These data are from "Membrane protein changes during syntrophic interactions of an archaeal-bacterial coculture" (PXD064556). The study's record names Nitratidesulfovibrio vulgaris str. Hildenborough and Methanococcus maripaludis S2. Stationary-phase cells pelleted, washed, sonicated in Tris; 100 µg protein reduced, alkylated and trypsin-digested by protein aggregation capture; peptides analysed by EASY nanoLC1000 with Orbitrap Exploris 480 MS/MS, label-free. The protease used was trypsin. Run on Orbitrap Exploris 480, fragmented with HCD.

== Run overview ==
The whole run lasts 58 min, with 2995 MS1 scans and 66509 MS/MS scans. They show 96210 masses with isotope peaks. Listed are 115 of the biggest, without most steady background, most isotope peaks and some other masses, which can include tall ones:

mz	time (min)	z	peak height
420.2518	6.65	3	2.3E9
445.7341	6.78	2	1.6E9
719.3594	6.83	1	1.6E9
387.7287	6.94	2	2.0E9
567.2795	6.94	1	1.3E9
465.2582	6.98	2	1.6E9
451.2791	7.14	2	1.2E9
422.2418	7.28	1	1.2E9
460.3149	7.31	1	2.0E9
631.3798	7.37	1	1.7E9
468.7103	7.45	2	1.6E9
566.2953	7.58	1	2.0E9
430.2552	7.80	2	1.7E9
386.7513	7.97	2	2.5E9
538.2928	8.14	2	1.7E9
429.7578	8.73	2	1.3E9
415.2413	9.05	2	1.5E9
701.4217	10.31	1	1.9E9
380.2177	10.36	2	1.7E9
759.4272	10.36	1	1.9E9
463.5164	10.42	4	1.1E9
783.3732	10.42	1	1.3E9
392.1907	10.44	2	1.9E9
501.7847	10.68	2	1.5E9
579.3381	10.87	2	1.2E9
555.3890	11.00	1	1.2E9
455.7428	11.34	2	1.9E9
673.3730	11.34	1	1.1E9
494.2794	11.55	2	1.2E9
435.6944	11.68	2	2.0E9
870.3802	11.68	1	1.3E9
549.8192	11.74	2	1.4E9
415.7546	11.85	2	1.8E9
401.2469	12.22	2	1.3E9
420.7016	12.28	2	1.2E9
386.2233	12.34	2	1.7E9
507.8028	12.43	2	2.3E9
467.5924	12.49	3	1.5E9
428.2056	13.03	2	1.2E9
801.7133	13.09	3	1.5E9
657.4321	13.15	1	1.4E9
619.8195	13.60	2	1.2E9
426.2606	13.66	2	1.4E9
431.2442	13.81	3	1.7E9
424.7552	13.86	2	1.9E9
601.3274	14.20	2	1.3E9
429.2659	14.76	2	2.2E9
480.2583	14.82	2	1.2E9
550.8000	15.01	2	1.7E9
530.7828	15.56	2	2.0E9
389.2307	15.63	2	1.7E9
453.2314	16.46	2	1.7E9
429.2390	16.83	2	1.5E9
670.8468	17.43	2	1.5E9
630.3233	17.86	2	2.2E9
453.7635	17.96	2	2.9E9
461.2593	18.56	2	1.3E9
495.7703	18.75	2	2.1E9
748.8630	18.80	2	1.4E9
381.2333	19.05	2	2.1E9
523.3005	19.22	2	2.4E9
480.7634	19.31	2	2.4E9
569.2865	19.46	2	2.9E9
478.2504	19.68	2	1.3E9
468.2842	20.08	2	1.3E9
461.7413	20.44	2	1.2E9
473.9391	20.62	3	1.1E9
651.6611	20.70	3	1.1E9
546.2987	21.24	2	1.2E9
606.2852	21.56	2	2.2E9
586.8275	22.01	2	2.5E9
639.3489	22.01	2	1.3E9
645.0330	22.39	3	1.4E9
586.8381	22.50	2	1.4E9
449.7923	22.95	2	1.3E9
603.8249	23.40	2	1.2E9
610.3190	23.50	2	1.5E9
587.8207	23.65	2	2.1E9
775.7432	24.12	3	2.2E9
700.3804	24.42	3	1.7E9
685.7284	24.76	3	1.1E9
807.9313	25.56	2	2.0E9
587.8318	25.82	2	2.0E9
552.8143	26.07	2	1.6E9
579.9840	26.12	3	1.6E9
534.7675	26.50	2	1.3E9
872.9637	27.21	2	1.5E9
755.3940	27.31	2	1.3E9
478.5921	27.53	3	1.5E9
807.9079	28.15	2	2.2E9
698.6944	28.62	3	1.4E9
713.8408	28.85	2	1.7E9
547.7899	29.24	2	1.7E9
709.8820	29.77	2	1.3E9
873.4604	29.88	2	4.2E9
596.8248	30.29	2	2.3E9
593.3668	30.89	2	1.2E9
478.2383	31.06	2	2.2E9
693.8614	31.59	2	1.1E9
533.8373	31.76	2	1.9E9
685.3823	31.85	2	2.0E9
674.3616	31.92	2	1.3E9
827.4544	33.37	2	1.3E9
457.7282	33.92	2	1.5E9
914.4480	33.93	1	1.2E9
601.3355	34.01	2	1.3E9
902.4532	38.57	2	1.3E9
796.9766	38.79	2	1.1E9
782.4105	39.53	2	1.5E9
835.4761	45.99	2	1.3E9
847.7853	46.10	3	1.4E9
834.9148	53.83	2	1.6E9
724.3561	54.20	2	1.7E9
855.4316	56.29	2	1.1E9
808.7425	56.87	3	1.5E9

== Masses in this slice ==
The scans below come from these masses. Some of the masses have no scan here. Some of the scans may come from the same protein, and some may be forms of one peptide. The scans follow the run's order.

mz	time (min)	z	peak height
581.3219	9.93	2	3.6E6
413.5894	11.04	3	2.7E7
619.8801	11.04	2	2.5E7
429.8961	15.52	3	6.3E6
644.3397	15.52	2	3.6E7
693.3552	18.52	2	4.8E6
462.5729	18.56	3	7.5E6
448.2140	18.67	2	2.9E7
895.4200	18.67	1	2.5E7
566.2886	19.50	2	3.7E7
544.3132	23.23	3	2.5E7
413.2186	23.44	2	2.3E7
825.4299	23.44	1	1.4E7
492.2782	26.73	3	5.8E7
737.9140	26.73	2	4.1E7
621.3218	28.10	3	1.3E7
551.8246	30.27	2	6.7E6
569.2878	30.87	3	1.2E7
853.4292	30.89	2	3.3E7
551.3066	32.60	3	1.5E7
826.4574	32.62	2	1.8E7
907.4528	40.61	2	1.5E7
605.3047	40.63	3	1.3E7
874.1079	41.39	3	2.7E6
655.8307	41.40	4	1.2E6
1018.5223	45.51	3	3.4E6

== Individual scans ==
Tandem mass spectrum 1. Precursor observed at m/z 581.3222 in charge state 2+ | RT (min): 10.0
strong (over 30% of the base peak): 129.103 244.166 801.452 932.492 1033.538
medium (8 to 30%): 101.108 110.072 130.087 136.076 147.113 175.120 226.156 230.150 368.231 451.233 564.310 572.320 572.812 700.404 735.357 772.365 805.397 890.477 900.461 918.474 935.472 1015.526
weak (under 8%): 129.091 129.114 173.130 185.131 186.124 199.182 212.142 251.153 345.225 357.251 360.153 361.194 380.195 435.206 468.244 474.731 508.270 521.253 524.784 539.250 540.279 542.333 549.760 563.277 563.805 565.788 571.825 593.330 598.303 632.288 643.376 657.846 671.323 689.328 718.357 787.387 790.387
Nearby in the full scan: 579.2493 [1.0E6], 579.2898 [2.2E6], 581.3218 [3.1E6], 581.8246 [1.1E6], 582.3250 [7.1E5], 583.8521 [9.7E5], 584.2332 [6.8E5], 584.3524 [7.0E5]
Candidate peptides:
1. KTMTGTGQLPK, firm, 99%
Protein: Serine--tRNA ligase (serS, Q72FH6, Nitratidesulfovibrio vulgaris)
Identified fragments: 101.108 (a1); 129.103 (y1-H2O); 130.087 (y1-NH3); 147.113 (y1); 212.142 (b2-H2O); 226.156 (y2-H2O); 230.150 (b2); 244.166 (y2); 357.251 (y3); 361.194 (b3); 451.233 (b9-NH3(2+)); 508.270 (b10(2+)); 542.333 (y5); 572.320 (prec-H2O(2+)); 572.812 (prec-NH3(2+)); 643.376 (y6); 700.404 (y7); 787.387 (b8-H2O); 801.452 (y8); 805.397 (b8); 890.477 (a9); 900.461 (b9-H2O); 918.474 (b9); 932.492 (y9); 1015.526 (b10); 1033.538 (y10)

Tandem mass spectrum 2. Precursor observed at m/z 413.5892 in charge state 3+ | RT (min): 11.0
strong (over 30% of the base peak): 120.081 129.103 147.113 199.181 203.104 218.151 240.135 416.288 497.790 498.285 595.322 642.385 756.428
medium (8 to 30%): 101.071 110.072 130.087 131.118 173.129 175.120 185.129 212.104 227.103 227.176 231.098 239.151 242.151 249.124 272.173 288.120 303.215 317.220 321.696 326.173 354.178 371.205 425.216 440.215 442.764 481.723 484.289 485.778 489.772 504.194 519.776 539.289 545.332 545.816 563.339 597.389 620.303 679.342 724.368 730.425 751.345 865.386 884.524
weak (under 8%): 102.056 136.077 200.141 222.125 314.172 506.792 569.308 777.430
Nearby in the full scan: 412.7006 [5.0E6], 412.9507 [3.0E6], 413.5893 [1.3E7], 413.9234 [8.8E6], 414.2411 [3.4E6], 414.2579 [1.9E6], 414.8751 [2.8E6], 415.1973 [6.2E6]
Candidate peptides:
1. LLQKNPEVVAK, firm, 99%
Protein: Serine--tRNA ligase (serS, Q72FH6, Nitratidesulfovibrio vulgaris)
Identified fragments: 101.071 (imm(Q)); 102.056 (imm(E)); 129.103 (y1-H2O); 130.087 (y1-NH3); 147.113 (y1); 199.181 (a2); 200.141 (y2-H2O); 212.104 (internal NP); 218.151 (y2); 227.103 (internal PE); 227.176 (b2); 242.151 (internal LQ); 317.220 (y3); 321.696 (y6(2+)); 326.173 (internal PEV); 371.205 (internal QKN); 416.288 (y4); 440.215 (internal NPEV); 442.764 (y8(2+)); 484.289 (internal LQKN); 497.790 (y9-H2O(2+)); 498.285 (y9-NH3(2+)); 506.792 (y9(2+)); 545.332 (y5); 563.339 (y10(2+)); 642.385 (y6); 756.428 (y7); 884.524 (y8)

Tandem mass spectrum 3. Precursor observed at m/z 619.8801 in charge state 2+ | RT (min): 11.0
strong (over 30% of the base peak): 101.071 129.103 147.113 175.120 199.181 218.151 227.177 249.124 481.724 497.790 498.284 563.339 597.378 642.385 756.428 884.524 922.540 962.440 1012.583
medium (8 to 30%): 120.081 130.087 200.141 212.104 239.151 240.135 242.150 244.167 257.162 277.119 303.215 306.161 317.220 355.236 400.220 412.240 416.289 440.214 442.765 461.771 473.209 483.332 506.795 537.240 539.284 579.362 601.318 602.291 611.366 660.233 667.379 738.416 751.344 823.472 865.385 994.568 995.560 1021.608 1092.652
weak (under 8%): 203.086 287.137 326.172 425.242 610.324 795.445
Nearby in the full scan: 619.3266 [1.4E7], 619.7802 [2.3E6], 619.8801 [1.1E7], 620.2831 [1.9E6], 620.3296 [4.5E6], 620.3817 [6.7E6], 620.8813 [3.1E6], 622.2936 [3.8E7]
Same neutral mass as scan 2, at another charge and at about the same time. Shared peaks include that scan's y3, y4, y6, y7, y8, y8(2+), y9(2+) and y10(2+).
Candidate peptides:
1. LLQKNPEVVAK, firm, 99%
Protein: Serine--tRNA ligase (serS, Q72FH6, Nitratidesulfovibrio vulgaris)
Identified fragments: 101.071 (imm(Q)); 129.103 (y1-H2O); 130.087 (y1-NH3); 147.113 (y1); 199.181 (a2); 200.141 (y2-H2O); 212.104 (internal NP); 218.151 (y2); 227.177 (b2); 242.150 (internal LQ); 257.162 (internal QK); 317.220 (y3); 326.172 (internal PEV); 355.236 (b3); 412.240 (b7(2+)); 416.289 (y4); 425.242 (internal PEVV); 440.214 (internal NPEV); 442.765 (y8(2+)); 461.771 (b8(2+)); 483.332 (b4); 497.790 (y9-H2O(2+)); 498.284 (y9-NH3(2+)); 506.795 (y9(2+)); 563.339 (y10(2+)); 579.362 (b5-H2O); 597.378 (b5); 611.366 (prec-NH3(2+)); 642.385 (y6); 738.416 (y7-H2O); 756.428 (y7); 823.472 (b7); 884.524 (y8); 922.540 (b8); 994.568 (y9-H2O); 995.560 (y9-NH3); 1012.583 (y9); 1021.608 (b9); 1092.652 (b10)

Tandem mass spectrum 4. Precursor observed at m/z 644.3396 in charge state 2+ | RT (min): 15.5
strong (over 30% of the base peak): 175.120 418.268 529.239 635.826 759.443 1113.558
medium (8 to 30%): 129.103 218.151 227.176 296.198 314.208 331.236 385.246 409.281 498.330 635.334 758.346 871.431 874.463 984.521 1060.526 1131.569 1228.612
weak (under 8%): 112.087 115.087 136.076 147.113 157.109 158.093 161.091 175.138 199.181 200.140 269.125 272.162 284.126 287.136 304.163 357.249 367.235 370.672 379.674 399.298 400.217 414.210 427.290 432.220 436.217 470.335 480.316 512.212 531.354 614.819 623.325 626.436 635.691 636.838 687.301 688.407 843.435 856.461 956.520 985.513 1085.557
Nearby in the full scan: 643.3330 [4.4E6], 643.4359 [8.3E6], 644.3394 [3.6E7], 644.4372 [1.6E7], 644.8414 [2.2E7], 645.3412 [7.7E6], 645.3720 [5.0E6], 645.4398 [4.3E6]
Candidate peptides:
1. RAGEDASALIER, firm, 99%
Protein: Serine--tRNA ligase (serS, Q72FH6, Nitratidesulfovibrio vulgaris)
Identified fragments: 112.087 (imm(R-NH3)); 157.109 (y1-H2O); 158.093 (y1-NH3); 175.120 (y1); 199.181 (internal LI-CO); 227.176 (internal LI); 272.162 (internal SAL); 287.136 (y2-NH3); 304.163 (y2); 370.672 (b8-H2O(2+)); 379.674 (b8(2+)); 385.246 (internal SALI); 400.217 (y3-NH3); 414.210 (b4); 436.217 (b9(2+)); 512.212 (b5-NH3); 529.239 (b5); 635.334 (prec-H2O(2+)); 635.826 (prec-NH3(2+)); 687.301 (b7); 688.407 (y6); 758.346 (b8); 759.443 (y7); 843.435 (a9); 856.461 (y8-H2O); 871.431 (b9); 874.463 (y8); 956.520 (a10); 984.521 (b10); 985.513 (y9-H2O); 1060.526 (y10); 1085.557 (a11); 1113.558 (b11); 1131.569 (y11)

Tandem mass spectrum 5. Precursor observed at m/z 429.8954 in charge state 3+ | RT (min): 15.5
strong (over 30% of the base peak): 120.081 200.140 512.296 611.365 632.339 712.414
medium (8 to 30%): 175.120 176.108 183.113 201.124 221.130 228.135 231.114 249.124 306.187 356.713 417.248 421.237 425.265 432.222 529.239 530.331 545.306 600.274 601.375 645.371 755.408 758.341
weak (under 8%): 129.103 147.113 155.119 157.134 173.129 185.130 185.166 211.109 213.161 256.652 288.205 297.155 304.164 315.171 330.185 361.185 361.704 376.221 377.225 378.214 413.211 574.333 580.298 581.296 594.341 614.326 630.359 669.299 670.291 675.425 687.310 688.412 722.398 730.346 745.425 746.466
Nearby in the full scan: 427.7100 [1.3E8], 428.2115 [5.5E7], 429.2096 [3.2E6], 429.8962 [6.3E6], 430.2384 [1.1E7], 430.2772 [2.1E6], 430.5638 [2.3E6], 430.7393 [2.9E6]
The same neutral mass as scan 4, at another charge and at about the same time. The peaks in common include that scan's b5, b7, b8, y1, y2 and y6.
Candidate peptides:
1. RAGEDASALIER, firm, 99%
Protein: Serine--tRNA ligase (serS, Q72FH6, Nitratidesulfovibrio vulgaris)
Identified fragments: 175.120 (y1); 304.164 (y2); 417.248 (y3); 529.239 (b5); 530.331 (y4); 600.274 (b6); 601.375 (y5); 669.299 (b7-H2O); 670.291 (b7-NH3); 687.310 (b7); 688.412 (y6); 758.341 (b8)
Another precursor seems to contribute: NLSLAGER, 2+, precursor 430.24. Ions: 228.135 (b2); 361.185 (y3); 432.222 (y4); 545.306 (y5); 632.339 (y6); 745.425 (y7)

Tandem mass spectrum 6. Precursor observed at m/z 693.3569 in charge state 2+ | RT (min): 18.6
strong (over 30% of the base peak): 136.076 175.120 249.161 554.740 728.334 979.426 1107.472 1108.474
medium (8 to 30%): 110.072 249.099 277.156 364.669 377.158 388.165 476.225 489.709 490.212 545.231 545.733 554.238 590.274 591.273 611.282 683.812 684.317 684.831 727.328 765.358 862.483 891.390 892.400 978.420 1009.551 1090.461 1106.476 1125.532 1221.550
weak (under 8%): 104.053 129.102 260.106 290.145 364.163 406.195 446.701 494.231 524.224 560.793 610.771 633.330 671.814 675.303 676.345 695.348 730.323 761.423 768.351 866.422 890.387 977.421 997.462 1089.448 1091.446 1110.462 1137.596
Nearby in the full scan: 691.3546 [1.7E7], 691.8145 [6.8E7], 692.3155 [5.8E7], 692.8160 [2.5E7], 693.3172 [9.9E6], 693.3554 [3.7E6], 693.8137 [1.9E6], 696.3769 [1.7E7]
Candidate peptides:
1. [Gln->pyro-Glu]-QHQFTKVEMVR, good, 90%
Protein: Serine--tRNA ligase (serS, Q72FH6, Nitratidesulfovibrio vulgaris)
Identified fragments: 104.053 (imm(M)); 110.072 (imm(H)); 175.120 (y1); 249.099 (b2); 377.158 (b3); 524.224 (b4); 560.793 (y9-NH3(2+)); 633.330 (y5); 684.831 (prec-NH3(2+)); 761.423 (y6); 862.483 (y7); 1009.551 (y8); 1137.596 (y9)

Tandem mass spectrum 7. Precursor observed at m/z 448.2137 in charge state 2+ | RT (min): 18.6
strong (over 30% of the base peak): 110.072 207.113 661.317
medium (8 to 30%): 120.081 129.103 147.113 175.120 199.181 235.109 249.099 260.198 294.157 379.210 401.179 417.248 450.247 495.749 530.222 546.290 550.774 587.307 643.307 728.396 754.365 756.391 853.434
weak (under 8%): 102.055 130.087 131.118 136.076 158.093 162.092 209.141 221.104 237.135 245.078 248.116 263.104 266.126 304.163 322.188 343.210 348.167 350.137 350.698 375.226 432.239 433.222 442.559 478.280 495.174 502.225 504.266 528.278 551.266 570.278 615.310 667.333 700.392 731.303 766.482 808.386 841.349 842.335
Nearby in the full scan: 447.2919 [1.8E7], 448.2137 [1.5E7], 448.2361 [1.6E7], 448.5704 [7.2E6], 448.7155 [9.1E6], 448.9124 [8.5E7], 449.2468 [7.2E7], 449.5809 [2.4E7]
Candidate peptides:
1. SFDELER, firm, 99%
Protein: Serine--tRNA ligase (serS, Q72FH6, Nitratidesulfovibrio vulgaris)
Identified fragments: 102.055 (imm(E)); 120.081 (imm(F)); 158.093 (y1-NH3); 175.120 (y1); 207.113 (a2); 235.109 (b2); 245.078 (internal DE); 263.104 (internal FD); 304.163 (y2); 350.137 (b3); 417.248 (y3); 528.278 (y4-H2O); 546.290 (y4); 643.307 (y5-H2O); 661.317 (y5); 808.386 (y6)
Another precursor seems to contribute: REDELLHQFR, 3+, precursor 448.24. Ions: 322.188 (y2); 401.179 (b3); 450.247 (y3); 530.222 (b4); 587.307 (y4); 700.392 (y5); 756.391 (b6)

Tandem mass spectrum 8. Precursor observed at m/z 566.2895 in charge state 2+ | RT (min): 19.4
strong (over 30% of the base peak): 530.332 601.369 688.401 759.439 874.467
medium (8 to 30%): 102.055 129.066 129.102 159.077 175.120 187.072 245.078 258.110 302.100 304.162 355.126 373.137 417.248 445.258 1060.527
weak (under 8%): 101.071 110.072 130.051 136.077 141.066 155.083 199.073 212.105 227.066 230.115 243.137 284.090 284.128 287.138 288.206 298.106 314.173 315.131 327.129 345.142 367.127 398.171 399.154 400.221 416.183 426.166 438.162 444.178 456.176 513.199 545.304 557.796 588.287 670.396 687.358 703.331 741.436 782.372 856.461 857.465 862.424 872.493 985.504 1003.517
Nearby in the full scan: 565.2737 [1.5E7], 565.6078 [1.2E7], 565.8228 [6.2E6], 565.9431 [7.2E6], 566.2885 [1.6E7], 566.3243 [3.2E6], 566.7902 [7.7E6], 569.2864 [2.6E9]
Compared with scan 5, the neutral mass is about 156.10 Da lighter. Shared peaks include that scan's y1, y2, y3, y4, y5 and y6. Moved by the same mass: scan 5's b5 to 373.137 (b4 here), b6 to 444.178 (b5 here).
Candidate peptides:
1. AGEDASALIER, firm, 99%
Protein: Serine--tRNA ligase (serS, Q72FH6, Nitratidesulfovibrio vulgaris)
Identified fragments: 101.071 (a2); 102.055 (imm(E)); 129.066 (b2); 141.066 (internal AS-H2O); 159.077 (internal AS); 175.120 (y1); 187.072 (internal GE); 227.066 (internal ED-H2O); 230.115 (a3); 243.137 (internal IE); 245.078 (internal ED); 258.110 (b3); 284.090 (internal GED-H2O); 287.138 (y2-NH3); 302.100 (internal GED); 304.162 (y2); 345.142 (a4); 355.126 (b4-H2O); 373.137 (b4); 400.221 (y3-NH3); 416.183 (a5); 417.248 (y3); 426.166 (b5-H2O); 444.178 (b5); 513.199 (b6-H2O); 530.332 (y4); 601.369 (y5); 670.396 (y6-H2O); 688.401 (y6); 759.439 (y7); 856.461 (y8-H2O); 857.465 (y8-H2O M+1); 874.467 (y8); 985.504 (y9-H2O); 1003.517 (y9); 1060.527 (y10)

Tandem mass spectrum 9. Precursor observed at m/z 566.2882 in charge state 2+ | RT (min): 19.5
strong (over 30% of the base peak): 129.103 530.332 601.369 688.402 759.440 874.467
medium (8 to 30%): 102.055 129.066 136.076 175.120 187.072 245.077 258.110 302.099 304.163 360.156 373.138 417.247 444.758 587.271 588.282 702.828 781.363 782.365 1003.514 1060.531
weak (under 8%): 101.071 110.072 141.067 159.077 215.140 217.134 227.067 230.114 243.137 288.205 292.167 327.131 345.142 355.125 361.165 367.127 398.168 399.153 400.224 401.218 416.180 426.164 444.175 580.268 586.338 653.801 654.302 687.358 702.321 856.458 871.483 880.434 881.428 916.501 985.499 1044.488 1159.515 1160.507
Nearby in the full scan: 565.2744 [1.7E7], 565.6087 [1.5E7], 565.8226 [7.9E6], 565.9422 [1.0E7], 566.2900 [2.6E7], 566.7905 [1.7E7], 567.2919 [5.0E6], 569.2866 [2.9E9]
Same precursor as scan 8 and at about the same time. Shared peaks include scan 8's y3, y4, y5, y6, y7, y8, y9 and y10.
Candidate peptides:
1. AGEDASALIER, firm, 99%
Protein: Serine--tRNA ligase (serS, Q72FH6, Nitratidesulfovibrio vulgaris)
Identified fragments: 101.071 (a2); 102.055 (imm(E)); 129.066 (b2); 141.067 (internal AS-H2O); 159.077 (internal AS); 175.120 (y1); 187.072 (internal GE); 215.140 (internal IE-CO); 227.067 (internal ED-H2O); 230.114 (a3); 243.137 (internal IE); 245.077 (internal ED); 258.110 (b3); 302.099 (internal GED); 304.163 (y2); 345.142 (a4); 355.125 (b4-H2O); 373.138 (b4); 400.224 (y3-NH3); 416.180 (a5); 417.247 (y3); 426.164 (b5-H2O); 444.175 (b5); 530.332 (y4); 601.369 (y5); 688.402 (y6); 759.440 (y7); 856.458 (y8-H2O); 874.467 (y8); 985.499 (y9-H2O); 1003.514 (y9); 1060.531 (y10)

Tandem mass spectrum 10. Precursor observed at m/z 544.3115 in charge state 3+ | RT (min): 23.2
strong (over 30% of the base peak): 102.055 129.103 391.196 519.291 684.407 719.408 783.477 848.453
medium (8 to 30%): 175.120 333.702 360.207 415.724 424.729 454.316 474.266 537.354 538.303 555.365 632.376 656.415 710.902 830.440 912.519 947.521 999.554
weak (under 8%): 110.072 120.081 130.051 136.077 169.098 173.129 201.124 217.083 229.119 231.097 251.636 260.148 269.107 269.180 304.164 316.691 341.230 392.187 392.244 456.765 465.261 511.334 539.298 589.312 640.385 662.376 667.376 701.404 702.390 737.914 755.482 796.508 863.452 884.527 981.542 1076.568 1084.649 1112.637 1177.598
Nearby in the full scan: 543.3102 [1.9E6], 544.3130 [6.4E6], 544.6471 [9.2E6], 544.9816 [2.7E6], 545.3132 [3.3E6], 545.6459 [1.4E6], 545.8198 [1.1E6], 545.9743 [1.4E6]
Candidate peptides:
1. RALLTEVESLKSER, firm, 99%
Protein: Serine--tRNA ligase (serS, Q72FH6, Nitratidesulfovibrio vulgaris)
Identified fragments: 102.055 (imm(E)); 173.129 (internal SL-CO); 175.120 (y1); 201.124 (internal SL); 217.083 (internal ES); 229.119 (internal EV); 231.097 (internal TE); 251.636 (y4-NH3(2+)); 260.148 (y4(2+)); 269.180 (b5-H2O(2+)); 304.164 (y2); 316.691 (y5(2+)); 333.702 (b6-H2O(2+)); 341.230 (b3); 360.207 (y6(2+)); 391.196 (y3); 392.244 (b7(2+)); 415.724 (y7-H2O(2+)); 424.729 (y7(2+)); 454.316 (b4); 456.765 (b8(2+)); 465.261 (y8-H2O(2+)); 474.266 (y8(2+)); 519.291 (y4); 537.354 (b5-H2O); 538.303 (prec-H2O(3+)); 555.365 (b5); 589.312 (y10(2+)); 632.376 (y5); 656.415 (a6); 667.376 (b6-NH3); 684.407 (b6); 701.404 (y6-H2O); 702.390 (y12(2+)); 719.408 (y6); 737.914 (y13(2+)); 755.482 (a7); 783.477 (b7); 830.440 (y7-H2O); 848.453 (y7); 884.527 (a8); 912.519 (b8); 947.521 (y8); 981.542 (b9-H2O); 999.554 (b9); 1076.568 (y9); 1084.649 (a10); 1112.637 (b10)

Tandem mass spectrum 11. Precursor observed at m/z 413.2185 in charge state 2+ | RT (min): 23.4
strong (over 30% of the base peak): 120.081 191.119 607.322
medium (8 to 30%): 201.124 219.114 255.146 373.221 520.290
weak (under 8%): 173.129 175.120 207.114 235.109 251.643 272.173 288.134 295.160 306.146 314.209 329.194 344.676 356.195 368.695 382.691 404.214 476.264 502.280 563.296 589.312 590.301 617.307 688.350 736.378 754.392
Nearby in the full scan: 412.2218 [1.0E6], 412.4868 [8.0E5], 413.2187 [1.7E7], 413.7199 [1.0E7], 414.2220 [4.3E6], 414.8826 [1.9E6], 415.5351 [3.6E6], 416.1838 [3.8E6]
Candidate peptides:
1. AFSFTPR, firm, 99%
Protein: Serine--tRNA ligase (serS, Q72FH6, Nitratidesulfovibrio vulgaris)
Identified fragments: 120.081 (imm(F)); 175.120 (y1); 191.119 (a2); 207.114 (internal FS-CO); 219.114 (b2); 235.109 (internal FS); 251.643 (y4-H2O(2+)); 255.146 (y2-NH3); 272.173 (y2); 288.134 (b3-H2O); 295.160 (y5-H2O(2+)); 306.146 (b3); 356.195 (y3-NH3); 368.695 (y6-H2O(2+)); 373.221 (y3); 404.214 (prec-H2O(2+)); 502.280 (y4-H2O); 520.290 (y4); 589.312 (y5-H2O); 590.301 (y5-NH3); 607.322 (y5); 736.378 (y6-H2O); 754.392 (y6)

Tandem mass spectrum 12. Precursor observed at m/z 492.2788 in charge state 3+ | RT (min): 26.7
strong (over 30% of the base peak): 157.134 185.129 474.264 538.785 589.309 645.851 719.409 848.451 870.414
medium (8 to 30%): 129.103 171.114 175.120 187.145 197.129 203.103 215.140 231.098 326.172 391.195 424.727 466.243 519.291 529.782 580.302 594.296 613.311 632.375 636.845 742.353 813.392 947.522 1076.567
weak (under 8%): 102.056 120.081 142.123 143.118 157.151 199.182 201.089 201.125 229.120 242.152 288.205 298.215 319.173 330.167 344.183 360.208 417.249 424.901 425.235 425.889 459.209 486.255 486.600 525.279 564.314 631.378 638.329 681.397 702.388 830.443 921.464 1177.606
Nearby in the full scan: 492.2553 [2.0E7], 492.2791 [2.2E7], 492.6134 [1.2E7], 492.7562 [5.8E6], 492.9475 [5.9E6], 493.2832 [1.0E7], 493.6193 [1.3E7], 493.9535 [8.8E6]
Relative to scan 10, the neutral mass is about 156.10 Da lighter. The peaks in common include scan 10's y6(2+), y7, y7(2+), y8, y8(2+), y9, y10(2+) and y12(2+). Moved by the same mass: scan 10's b3 to 185.129 (b2 here), b4 to 298.215 (b3 here).
Candidate peptides:
1. ALLTEVESLKSER, firm, 99%
Protein: Serine--tRNA ligase (serS, Q72FH6, Nitratidesulfovibrio vulgaris)
Identified fragments: 102.056 (imm(E)); 157.134 (a2); 175.120 (y1); 185.129 (b2); 187.145 (internal LT-CO); 197.129 (internal LT-H2O); 201.125 (internal SL); 203.103 (internal TE-CO); 215.140 (internal LT); 229.120 (internal EV); 231.098 (internal TE); 298.215 (b3); 326.172 (internal LTE-H2O); 330.167 (internal TEV); 344.183 (internal LTE); 360.208 (y6(2+)); 391.195 (y3); 424.727 (y7(2+)); 459.209 (internal TEVE); 474.264 (y8(2+)); 486.600 (prec-NH3(3+)); 519.291 (y4); 529.782 (y9-H2O(2+)); 538.785 (y9(2+)); 580.302 (y10-H2O(2+)); 589.309 (y10(2+)); 632.375 (y5); 636.845 (y11-H2O(2+)); 645.851 (y11(2+)); 702.388 (y12(2+)); 719.409 (y6); 830.443 (y7-H2O); 848.451 (y7); 947.522 (y8); 1076.567 (y9); 1177.606 (y10)
Another precursor seems to contribute: IGAEFFGSR, 2+, precursor 492.26. Ions: 171.114 (b2); 242.152 (b3); 319.173 (y3); 466.243 (y4); 613.311 (y5); 742.353 (y6); 813.392 (y7); 870.414 (y8)

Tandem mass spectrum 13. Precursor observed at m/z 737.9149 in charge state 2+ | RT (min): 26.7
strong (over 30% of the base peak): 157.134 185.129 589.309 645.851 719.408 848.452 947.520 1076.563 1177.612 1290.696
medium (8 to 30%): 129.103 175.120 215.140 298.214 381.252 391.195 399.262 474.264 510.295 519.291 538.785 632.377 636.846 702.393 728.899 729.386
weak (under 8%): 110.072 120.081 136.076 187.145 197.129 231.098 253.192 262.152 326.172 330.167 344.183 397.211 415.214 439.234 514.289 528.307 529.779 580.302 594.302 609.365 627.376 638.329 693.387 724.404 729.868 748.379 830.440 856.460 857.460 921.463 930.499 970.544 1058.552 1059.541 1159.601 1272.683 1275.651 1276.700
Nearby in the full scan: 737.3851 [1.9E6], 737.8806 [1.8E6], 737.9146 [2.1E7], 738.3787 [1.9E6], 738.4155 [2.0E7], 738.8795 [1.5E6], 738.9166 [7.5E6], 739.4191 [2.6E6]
The same neutral mass as scan 12, at another charge and at about the same time. Recurring here: scan 12's y8, y8(2+), y9, y9(2+), y10, y10(2+), y11(2+) and y12(2+).
Candidate peptides:
1. ALLTEVESLKSER, firm, 99%
Protein: Serine--tRNA ligase (serS, Q72FH6, Nitratidesulfovibrio vulgaris)
Identified fragments: 157.134 (a2); 175.120 (y1); 185.129 (b2); 187.145 (internal LT-CO); 197.129 (internal LT-H2O); 215.140 (internal LT); 231.098 (internal TE); 298.214 (b3); 326.172 (internal LTE-H2O); 330.167 (internal TEV); 344.183 (internal LTE); 381.252 (b4-H2O); 391.195 (y3); 399.262 (b4); 474.264 (y8(2+)); 510.295 (b5-H2O); 519.291 (y4); 528.307 (b5); 529.779 (y9-H2O(2+)); 538.785 (y9(2+)); 580.302 (y10-H2O(2+)); 589.309 (y10(2+)); 609.365 (b6-H2O); 627.376 (b6); 632.377 (y5); 636.846 (y11-H2O(2+)); 645.851 (y11(2+)); 693.387 (y12-H2O(2+)); 702.393 (y12(2+)); 719.408 (y6); 830.440 (y7-H2O); 848.452 (y7); 930.499 (y8-NH3); 947.520 (y8); 1058.552 (y9-H2O); 1059.541 (y9-NH3); 1076.563 (y9); 1159.601 (y10-H2O); 1177.612 (y10); 1272.683 (y11-H2O); 1290.696 (y11)

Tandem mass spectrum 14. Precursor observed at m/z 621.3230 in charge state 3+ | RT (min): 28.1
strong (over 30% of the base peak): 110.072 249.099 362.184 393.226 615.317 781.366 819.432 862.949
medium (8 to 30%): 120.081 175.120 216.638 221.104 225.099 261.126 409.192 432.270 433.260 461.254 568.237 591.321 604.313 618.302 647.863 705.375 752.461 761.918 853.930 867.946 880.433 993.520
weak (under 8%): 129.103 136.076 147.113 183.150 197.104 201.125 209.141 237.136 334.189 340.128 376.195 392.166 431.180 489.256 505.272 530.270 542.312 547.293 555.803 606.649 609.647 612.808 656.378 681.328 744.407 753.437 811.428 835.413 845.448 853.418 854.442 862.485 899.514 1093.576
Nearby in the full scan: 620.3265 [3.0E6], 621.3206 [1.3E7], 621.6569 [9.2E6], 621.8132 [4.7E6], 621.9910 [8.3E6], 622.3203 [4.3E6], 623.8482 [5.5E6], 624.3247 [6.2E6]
Candidate peptides:
1. HSDIDIATFTTLDTRR, firm, 99%
Protein: Serine--tRNA ligase (serS, Q72FH6, Nitratidesulfovibrio vulgaris)
Identified fragments: 110.072 (imm(H)); 120.081 (imm(F)); 175.120 (y1); 197.104 (a2); 216.638 (y3(2+)); 225.099 (b2); 340.128 (b3); 431.180 (internal SDID); 432.270 (y3); 505.272 (y8(2+)); 530.270 (y4-NH3); 547.293 (y4); 555.803 (y9(2+)); 568.237 (b5); 591.321 (y10(2+)); 615.317 (prec-H2O(3+)); 647.863 (y11(2+)); 681.328 (b6); 705.375 (y12(2+)); 744.407 (y6-NH3); 761.918 (y13(2+)); 819.432 (y14(2+)); 835.413 (b15-H2O(2+)); 845.448 (y7-NH3); 853.418 (b8); 854.442 (y15-NH3(2+)); 862.485 (y7); 862.949 (y15(2+)); 1093.576 (y9-NH3)

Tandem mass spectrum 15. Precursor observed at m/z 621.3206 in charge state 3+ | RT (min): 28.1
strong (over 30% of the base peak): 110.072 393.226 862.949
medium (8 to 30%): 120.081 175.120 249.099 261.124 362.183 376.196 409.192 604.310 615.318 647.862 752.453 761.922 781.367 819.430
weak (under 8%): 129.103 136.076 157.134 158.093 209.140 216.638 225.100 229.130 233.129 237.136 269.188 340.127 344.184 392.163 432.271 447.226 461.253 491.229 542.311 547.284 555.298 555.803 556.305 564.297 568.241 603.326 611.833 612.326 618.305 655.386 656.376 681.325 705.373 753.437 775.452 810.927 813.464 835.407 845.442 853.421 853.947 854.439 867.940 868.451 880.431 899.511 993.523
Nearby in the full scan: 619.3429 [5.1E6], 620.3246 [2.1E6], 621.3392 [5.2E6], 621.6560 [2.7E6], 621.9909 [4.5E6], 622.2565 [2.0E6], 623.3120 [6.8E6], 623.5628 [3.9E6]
The same precursor as scan 14 and at about the same time. Recurring here: that scan's y3, y3(2+), y9(2+), y11(2+), y12(2+), y13(2+), y14(2+) and y15(2+).
Candidate peptides:
1. HSDIDIATFTTLDTRR, firm, 99%
Protein: Serine--tRNA ligase (serS, Q72FH6, Nitratidesulfovibrio vulgaris)
Identified fragments: 110.072 (imm(H)); 120.081 (imm(F)); 158.093 (y1-NH3); 175.120 (y1); 216.638 (y3(2+)); 225.100 (b2); 340.127 (b3); 432.271 (y3); 547.284 (y9-NH3(2+)); 555.803 (y9(2+)); 556.305 (y9(2+) M+1); 568.241 (b5); 615.318 (prec-H2O(3+)); 647.862 (y11(2+)); 681.325 (b6); 705.373 (y12(2+)); 761.922 (y13(2+)); 810.927 (y14-NH3(2+)); 819.430 (y14(2+)); 835.407 (b8-H2O); 845.442 (y7-NH3); 853.947 (y15-H2O(2+)); 854.439 (y15-NH3(2+)); 862.949 (y15(2+))

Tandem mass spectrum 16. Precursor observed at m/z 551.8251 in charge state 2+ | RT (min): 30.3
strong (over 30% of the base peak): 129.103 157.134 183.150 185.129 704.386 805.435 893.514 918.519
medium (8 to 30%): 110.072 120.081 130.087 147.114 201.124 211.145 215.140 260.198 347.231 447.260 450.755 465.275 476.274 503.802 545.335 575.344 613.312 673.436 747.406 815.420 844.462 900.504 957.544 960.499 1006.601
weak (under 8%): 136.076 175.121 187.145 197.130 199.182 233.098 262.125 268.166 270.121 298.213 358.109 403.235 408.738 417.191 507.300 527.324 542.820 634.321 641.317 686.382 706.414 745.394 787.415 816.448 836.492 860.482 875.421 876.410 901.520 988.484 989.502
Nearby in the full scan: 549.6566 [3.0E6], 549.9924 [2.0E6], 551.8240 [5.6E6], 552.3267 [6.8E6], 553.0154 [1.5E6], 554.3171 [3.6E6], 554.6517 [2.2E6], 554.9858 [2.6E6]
Against scan 12, this peptide measures about 372.18 Da lighter. Shared peaks include that scan's b2 and b3. Moved by the same mass: that scan's y4 to 147.114 (y1 here), y5 to 260.198 (y2 here), y6 to 347.231 (y3 here), y7 to 476.274 (y4 here), y8 to 575.344 (y5 here).
Candidate peptides:
1. ALLTEVESLK, firm, 99%
Protein: Serine--tRNA ligase (serS, Q72FH6, Nitratidesulfovibrio vulgaris)
Identified fragments: 129.103 (y1-H2O); 130.087 (y1-NH3); 147.114 (y1); 157.134 (a2); 185.129 (b2); 187.145 (internal LT-CO); 197.130 (internal LT-H2O); 201.124 (internal SL); 215.140 (internal LT); 260.198 (y2); 298.213 (b3); 347.231 (y3); 450.755 (y8-H2O(2+)); 476.274 (y4); 507.300 (y9-H2O(2+)); 542.820 (prec-H2O(2+)); 575.344 (y5); 686.382 (y6-H2O); 704.386 (y6); 805.435 (y7); 900.504 (y8-H2O); 918.519 (y8)

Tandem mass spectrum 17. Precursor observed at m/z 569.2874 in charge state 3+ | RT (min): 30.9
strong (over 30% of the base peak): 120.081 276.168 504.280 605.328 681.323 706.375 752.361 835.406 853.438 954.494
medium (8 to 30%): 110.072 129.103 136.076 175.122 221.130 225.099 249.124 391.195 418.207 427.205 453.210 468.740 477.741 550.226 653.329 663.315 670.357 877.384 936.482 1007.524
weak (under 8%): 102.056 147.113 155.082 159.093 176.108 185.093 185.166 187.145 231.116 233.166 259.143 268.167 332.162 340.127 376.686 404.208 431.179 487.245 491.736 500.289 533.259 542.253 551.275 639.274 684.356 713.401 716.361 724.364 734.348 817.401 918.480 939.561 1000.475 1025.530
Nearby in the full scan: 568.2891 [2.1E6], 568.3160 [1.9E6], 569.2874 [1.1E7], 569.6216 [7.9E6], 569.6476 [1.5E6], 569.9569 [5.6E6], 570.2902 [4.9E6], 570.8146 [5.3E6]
Against scan 15, this peptide measures about 156.10 Da lighter. The peaks in common include scan 15's b2, b3, b6 and y1. Moved by the same mass: that scan's y3 to 276.168 (y2 here).
Candidate peptides:
1. HSDIDIATFTTLDTR, firm, 99%
Protein: Serine--tRNA ligase (serS, Q72FH6, Nitratidesulfovibrio vulgaris)
Identified fragments: 110.072 (imm(H)); 120.081 (imm(F)); 175.122 (y1); 221.130 (internal TF-CO); 225.099 (b2); 249.124 (internal TF); 259.143 (y2-NH3); 276.168 (y2); 332.162 (b6-H2O(2+)); 340.127 (b3); 376.686 (b7(2+)); 391.195 (y3); 418.207 (b8-H2O(2+)); 427.205 (b8(2+)); 431.179 (internal SDID); 453.210 (b4); 468.740 (y8-H2O(2+)); 491.736 (b9-H2O(2+)); 504.280 (y4); 550.226 (b5-H2O); 605.328 (y5); 653.329 (a6); 663.315 (b6-H2O); 681.323 (b6); 706.375 (y6); 724.364 (a7); 734.348 (b7-H2O); 752.361 (b7); 835.406 (b8-H2O); 853.438 (y7); 936.482 (y8-H2O); 954.494 (y8); 1000.475 (b9); 1007.524 (y9-H2O); 1025.530 (y9)

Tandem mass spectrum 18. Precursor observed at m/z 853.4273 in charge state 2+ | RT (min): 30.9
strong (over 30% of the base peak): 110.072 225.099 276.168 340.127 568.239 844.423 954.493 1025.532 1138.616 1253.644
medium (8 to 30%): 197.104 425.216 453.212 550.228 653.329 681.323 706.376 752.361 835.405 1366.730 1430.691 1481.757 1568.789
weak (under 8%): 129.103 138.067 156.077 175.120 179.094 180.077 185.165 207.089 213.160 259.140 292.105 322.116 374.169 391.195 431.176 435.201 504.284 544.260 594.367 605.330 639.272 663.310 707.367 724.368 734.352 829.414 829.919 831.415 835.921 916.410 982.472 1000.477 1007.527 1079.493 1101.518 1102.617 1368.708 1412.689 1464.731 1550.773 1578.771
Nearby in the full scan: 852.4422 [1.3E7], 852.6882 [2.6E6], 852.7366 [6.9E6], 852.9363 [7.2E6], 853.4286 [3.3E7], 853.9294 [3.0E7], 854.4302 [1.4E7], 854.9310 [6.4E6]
The same neutral mass as scan 17, in a different charge state and at about the same time. Recurring here: that scan's y1, y2, y3, y4, y5, y6, y8 and y9.
Candidate peptides:
1. HSDIDIATFTTLDTR, firm, 99%
Protein: Serine--tRNA ligase (serS, Q72FH6, Nitratidesulfovibrio vulgaris)
Identified fragments: 110.072 (imm(H)); 175.120 (y1); 197.104 (a2); 207.089 (b2-H2O); 225.099 (b2); 259.140 (y2-NH3); 276.168 (y2); 322.116 (b3-H2O); 340.127 (b3); 374.169 (y3-NH3); 391.195 (y3); 425.216 (a4); 431.176 (internal SDID); 435.201 (b4-H2O); 453.212 (b4); 504.284 (y4); 550.228 (b5-H2O); 568.239 (b5); 605.330 (y5); 653.329 (a6); 663.310 (b6-H2O); 681.323 (b6); 706.376 (y6); 724.368 (a7); 734.352 (b7-H2O); 752.361 (b7); 835.405 (b8-H2O); 844.423 (prec-H2O(2+)); 954.493 (y8); 982.472 (b9-H2O); 1000.477 (b9); 1007.527 (y9-H2O); 1025.532 (y9); 1101.518 (b10); 1138.616 (y10); 1253.644 (y11); 1366.730 (y12); 1430.691 (b13); 1464.731 (y13-NH3); 1481.757 (y13); 1550.773 (y14-H2O); 1568.789 (y14)

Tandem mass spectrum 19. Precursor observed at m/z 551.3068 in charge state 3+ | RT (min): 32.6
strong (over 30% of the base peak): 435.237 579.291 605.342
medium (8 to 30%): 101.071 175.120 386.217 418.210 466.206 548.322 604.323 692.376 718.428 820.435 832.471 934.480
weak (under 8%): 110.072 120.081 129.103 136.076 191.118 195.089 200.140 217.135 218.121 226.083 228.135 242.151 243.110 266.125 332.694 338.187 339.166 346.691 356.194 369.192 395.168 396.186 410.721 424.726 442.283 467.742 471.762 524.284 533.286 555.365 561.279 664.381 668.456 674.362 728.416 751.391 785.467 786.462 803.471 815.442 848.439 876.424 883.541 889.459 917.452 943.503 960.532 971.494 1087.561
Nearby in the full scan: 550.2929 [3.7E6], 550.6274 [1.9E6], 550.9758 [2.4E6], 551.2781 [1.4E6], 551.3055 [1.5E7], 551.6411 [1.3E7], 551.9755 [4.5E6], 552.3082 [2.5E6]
Candidate peptides:
1. GHAEALLQNLGLPYR, firm, 99%
Protein: Serine--tRNA ligase (serS, Q72FH6, Nitratidesulfovibrio vulgaris)
Identified fragments: 101.071 (imm(Q)); 110.072 (imm(H)); 136.076 (imm(Y)); 175.120 (y1); 195.089 (b2); 200.140 (internal NL-CO); 218.121 (y3(2+)); 228.135 (internal NL); 242.151 (internal LQ); 243.110 (internal QN); 266.125 (b3); 338.187 (y2); 346.691 (b7(2+)); 356.194 (internal LQN); 395.168 (b4); 410.721 (b8(2+)); 418.210 (y3-NH3); 435.237 (y3); 466.206 (b5); 467.742 (b9(2+)); 524.284 (b10(2+)); 548.322 (y4); 561.279 (b6-H2O); 579.291 (b6); 605.342 (y5); 664.381 (a7); 674.362 (b7-H2O); 692.376 (b7); 718.428 (y6); 815.442 (y7-NH3); 820.435 (b8); 832.471 (y7); 917.452 (b9-NH3); 934.480 (b9); 943.503 (y8-NH3); 960.532 (y8); 1087.561 (b11-NH3)

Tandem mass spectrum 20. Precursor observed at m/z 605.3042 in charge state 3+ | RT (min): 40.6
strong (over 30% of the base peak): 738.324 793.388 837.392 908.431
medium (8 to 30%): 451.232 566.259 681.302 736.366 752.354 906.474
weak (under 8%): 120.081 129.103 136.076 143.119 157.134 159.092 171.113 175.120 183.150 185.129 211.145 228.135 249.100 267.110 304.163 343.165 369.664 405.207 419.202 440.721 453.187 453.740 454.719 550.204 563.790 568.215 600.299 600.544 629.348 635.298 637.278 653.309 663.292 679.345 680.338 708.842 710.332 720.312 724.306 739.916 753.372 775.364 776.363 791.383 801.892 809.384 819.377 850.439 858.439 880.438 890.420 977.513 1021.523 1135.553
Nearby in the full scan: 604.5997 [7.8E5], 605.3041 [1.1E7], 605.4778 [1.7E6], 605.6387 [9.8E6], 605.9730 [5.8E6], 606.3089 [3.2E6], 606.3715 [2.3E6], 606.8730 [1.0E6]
Candidate peptides:
1. EHWDIGVALGGLDFER, firm, 99%
Protein: Serine--tRNA ligase (serS, Q72FH6, Nitratidesulfovibrio vulgaris)
Identified fragments: 120.081 (imm(F)); 143.119 (internal IG-CO); 157.134 (internal AL-CO); 159.092 (imm(W)); 171.113 (internal IG); 175.120 (y1); 185.129 (internal AL); 228.135 (internal GVA); 249.100 (b2-H2O); 267.110 (b2); 304.163 (y2); 343.165 (internal GGLD); 369.664 (b6(2+)); 419.202 (b7(2+)); 451.232 (y3); 453.187 (b3); 453.740 (y8(2+)); 454.719 (b8(2+)); 550.204 (b4-H2O); 566.259 (y4); 568.215 (b4); 653.309 (a5); 663.292 (b5-H2O); 679.345 (y5); 681.302 (b5); 710.332 (a6); 720.312 (b6-H2O); 736.366 (y6); 738.324 (b6); 776.363 (y7-NH3); 793.388 (y7); 819.377 (b7-H2O); 837.392 (b7); 880.438 (a8); 890.420 (b8-H2O); 906.474 (y8); 908.431 (b8); 977.513 (y9); 1021.523 (b9); 1135.553 (b11)

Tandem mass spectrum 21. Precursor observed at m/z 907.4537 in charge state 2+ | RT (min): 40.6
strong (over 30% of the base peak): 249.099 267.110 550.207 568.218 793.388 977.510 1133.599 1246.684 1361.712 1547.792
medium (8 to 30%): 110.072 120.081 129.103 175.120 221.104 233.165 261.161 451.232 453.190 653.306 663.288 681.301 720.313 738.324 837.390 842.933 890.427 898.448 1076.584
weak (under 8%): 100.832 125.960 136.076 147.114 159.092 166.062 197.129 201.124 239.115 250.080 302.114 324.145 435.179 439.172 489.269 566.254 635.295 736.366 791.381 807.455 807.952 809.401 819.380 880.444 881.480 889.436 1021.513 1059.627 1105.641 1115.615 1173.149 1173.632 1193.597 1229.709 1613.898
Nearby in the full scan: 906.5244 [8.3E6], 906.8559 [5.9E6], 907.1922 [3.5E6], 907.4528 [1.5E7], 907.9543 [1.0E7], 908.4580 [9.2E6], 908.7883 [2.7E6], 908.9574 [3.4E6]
The same neutral mass as scan 20, at another charge and at about the same time. The peaks in common include that scan's b7, b9, y1, y3, y4, y6, y7 and y9.
Candidate peptides:
1. EHWDIGVALGGLDFER, firm, 99%
Protein: Serine--tRNA ligase (serS, Q72FH6, Nitratidesulfovibrio vulgaris)
Identified fragments: 110.072 (imm(H)); 120.081 (imm(F)); 159.092 (imm(W)); 175.120 (y1); 239.115 (a2); 249.099 (b2-H2O); 267.110 (b2); 302.114 (internal WD); 324.145 (internal HW); 435.179 (b3-H2O); 439.172 (internal HWD); 451.232 (y3); 453.190 (b3); 550.207 (b4-H2O); 566.254 (y4); 568.218 (b4); 653.306 (a5); 663.288 (b5-H2O); 681.301 (b5); 720.313 (b6-H2O); 736.366 (y6); 738.324 (b6); 793.388 (y7); 809.401 (a7); 819.380 (b7-H2O); 837.390 (b7); 842.933 (y15(2+)); 890.427 (b8-H2O); 898.448 (prec-H2O(2+)); 977.510 (y9); 1021.513 (b9); 1076.584 (y10); 1133.599 (y11); 1246.684 (y12); 1361.712 (y13); 1547.792 (y14)

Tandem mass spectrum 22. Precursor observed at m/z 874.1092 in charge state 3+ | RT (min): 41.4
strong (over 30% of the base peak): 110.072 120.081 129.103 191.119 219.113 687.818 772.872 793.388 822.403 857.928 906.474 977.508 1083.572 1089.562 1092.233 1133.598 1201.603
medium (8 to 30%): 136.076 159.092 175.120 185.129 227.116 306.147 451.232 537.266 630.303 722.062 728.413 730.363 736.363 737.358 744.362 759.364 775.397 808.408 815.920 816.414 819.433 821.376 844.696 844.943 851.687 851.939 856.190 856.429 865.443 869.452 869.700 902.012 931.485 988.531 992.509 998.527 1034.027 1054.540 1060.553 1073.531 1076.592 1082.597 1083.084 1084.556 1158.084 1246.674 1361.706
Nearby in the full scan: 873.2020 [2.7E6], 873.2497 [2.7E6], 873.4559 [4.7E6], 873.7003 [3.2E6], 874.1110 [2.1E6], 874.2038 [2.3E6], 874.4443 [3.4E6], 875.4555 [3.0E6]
Relative to scan 21, this peptide measures about 806.41 Da heavier. The peaks in common include that scan's y3, y6, y7, y9, y10, y11, y12 and y13. Shifted by that mass: that scan's b2 to 1073.531 (b9 here).
Candidate peptides:
1. AFSFTPREHWDIGVALGGLDFER, firm, 99%
Protein: Serine--tRNA ligase (serS, Q72FH6, Nitratidesulfovibrio vulgaris)
Identified fragments: 110.072 (imm(H)); 120.081 (imm(F)); 159.092 (imm(W)); 175.120 (y1); 185.129 (internal AL); 191.119 (a2); 219.113 (b2); 306.147 (b3); 451.232 (y3); 537.266 (b9(2+)); 630.303 (b10(2+)); 687.818 (b11(2+)); 736.363 (y6); 744.362 (b12(2+)); 772.872 (b13(2+)); 793.388 (y7); 821.376 (internal PREHWD); 822.403 (b14(2+)); 857.928 (b15(2+)); 906.474 (y8); 977.508 (y9); 1034.027 (y18(2+)); 1073.531 (b9); 1076.592 (y10); 1084.556 (y19(2+)); 1133.598 (y11); 1158.084 (y20(2+)); 1201.603 (y21(2+)); 1246.674 (y12); 1361.706 (y13)

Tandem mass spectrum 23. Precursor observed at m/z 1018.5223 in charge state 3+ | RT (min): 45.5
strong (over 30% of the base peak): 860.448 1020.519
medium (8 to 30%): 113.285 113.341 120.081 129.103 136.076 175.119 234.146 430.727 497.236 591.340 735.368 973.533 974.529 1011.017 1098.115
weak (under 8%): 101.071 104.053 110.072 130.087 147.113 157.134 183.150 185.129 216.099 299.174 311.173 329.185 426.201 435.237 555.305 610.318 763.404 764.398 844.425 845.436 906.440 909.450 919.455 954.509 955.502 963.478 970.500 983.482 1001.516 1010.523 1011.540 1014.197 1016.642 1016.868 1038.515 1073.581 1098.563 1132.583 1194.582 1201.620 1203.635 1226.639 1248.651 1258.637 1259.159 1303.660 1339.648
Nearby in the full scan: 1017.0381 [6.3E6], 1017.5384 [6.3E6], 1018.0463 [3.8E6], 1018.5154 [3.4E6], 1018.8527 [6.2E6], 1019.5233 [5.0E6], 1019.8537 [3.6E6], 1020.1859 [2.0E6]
Candidate peptides:
1. ALANYFLDTHISANGYTEVLPPFMVNR, good, 85%
Protein: Serine--tRNA ligase (serS, Q72FH6, Nitratidesulfovibrio vulgaris)
Identified fragments: 104.053 (imm(M)); 110.072 (imm(H)); 120.081 (imm(F)); 136.076 (imm(Y)); 157.134 (a2); 175.119 (y1); 185.129 (b2); 299.174 (internal LAN); 430.727 (y7(2+)); 845.436 (y15-H2O(2+)); 860.448 (y7); 973.533 (y8); 974.529 (y8 M+1)

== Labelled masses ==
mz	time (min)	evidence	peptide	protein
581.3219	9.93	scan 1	KTMTGTGQLPK	serS
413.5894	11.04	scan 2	LLQKNPEVVAK	serS
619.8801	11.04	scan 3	LLQKNPEVVAK	serS
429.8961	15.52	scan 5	RAGEDASALIER	serS
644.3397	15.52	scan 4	RAGEDASALIER	serS
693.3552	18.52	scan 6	[Gln->pyro-Glu]-QHQFTKVEMVR	serS
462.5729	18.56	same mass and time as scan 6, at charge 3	[Gln->pyro-Glu]-QHQFTKVEMVR	serS
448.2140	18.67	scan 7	SFDELER	serS
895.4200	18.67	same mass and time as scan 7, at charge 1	SFDELER	serS
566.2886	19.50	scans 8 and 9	AGEDASALIER	serS
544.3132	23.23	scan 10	RALLTEVESLKSER	serS
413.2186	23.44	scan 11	AFSFTPR	serS
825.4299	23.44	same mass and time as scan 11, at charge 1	AFSFTPR	serS
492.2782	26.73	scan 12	ALLTEVESLKSER	serS
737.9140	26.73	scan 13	ALLTEVESLKSER	serS
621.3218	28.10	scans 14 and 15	HSDIDIATFTTLDTRR	serS
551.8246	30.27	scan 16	ALLTEVESLK	serS
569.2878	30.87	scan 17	HSDIDIATFTTLDTR	serS
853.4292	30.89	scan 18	HSDIDIATFTTLDTR	serS
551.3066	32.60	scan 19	GHAEALLQNLGLPYR	serS
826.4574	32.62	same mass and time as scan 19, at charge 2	GHAEALLQNLGLPYR	serS
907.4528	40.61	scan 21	EHWDIGVALGGLDFER	serS
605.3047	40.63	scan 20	EHWDIGVALGGLDFER	serS
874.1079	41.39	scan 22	AFSFTPREHWDIGVALGGLDFER	serS
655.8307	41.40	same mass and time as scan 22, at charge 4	AFSFTPREHWDIGVALGGLDFER	serS
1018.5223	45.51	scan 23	ALANYFLDTHISANGYTEVLPPFMVNR	serS

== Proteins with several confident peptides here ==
- Scans 1, 2, 3, 4, 5, 6, 7, 8, 9, 10, 11, 12, 13, 14, 15, 16, 17, 18, 19, 20, 21, 22 and 23: 16 peptides of Serine--tRNA ligase (serS, Q72FH6, Nitratidesulfovibrio vulgaris). These scans cover residues 6-16, 22-51, 63-74, 131-153, 175-212, 277-287, 294-300 and 303-317 of its 424 residues.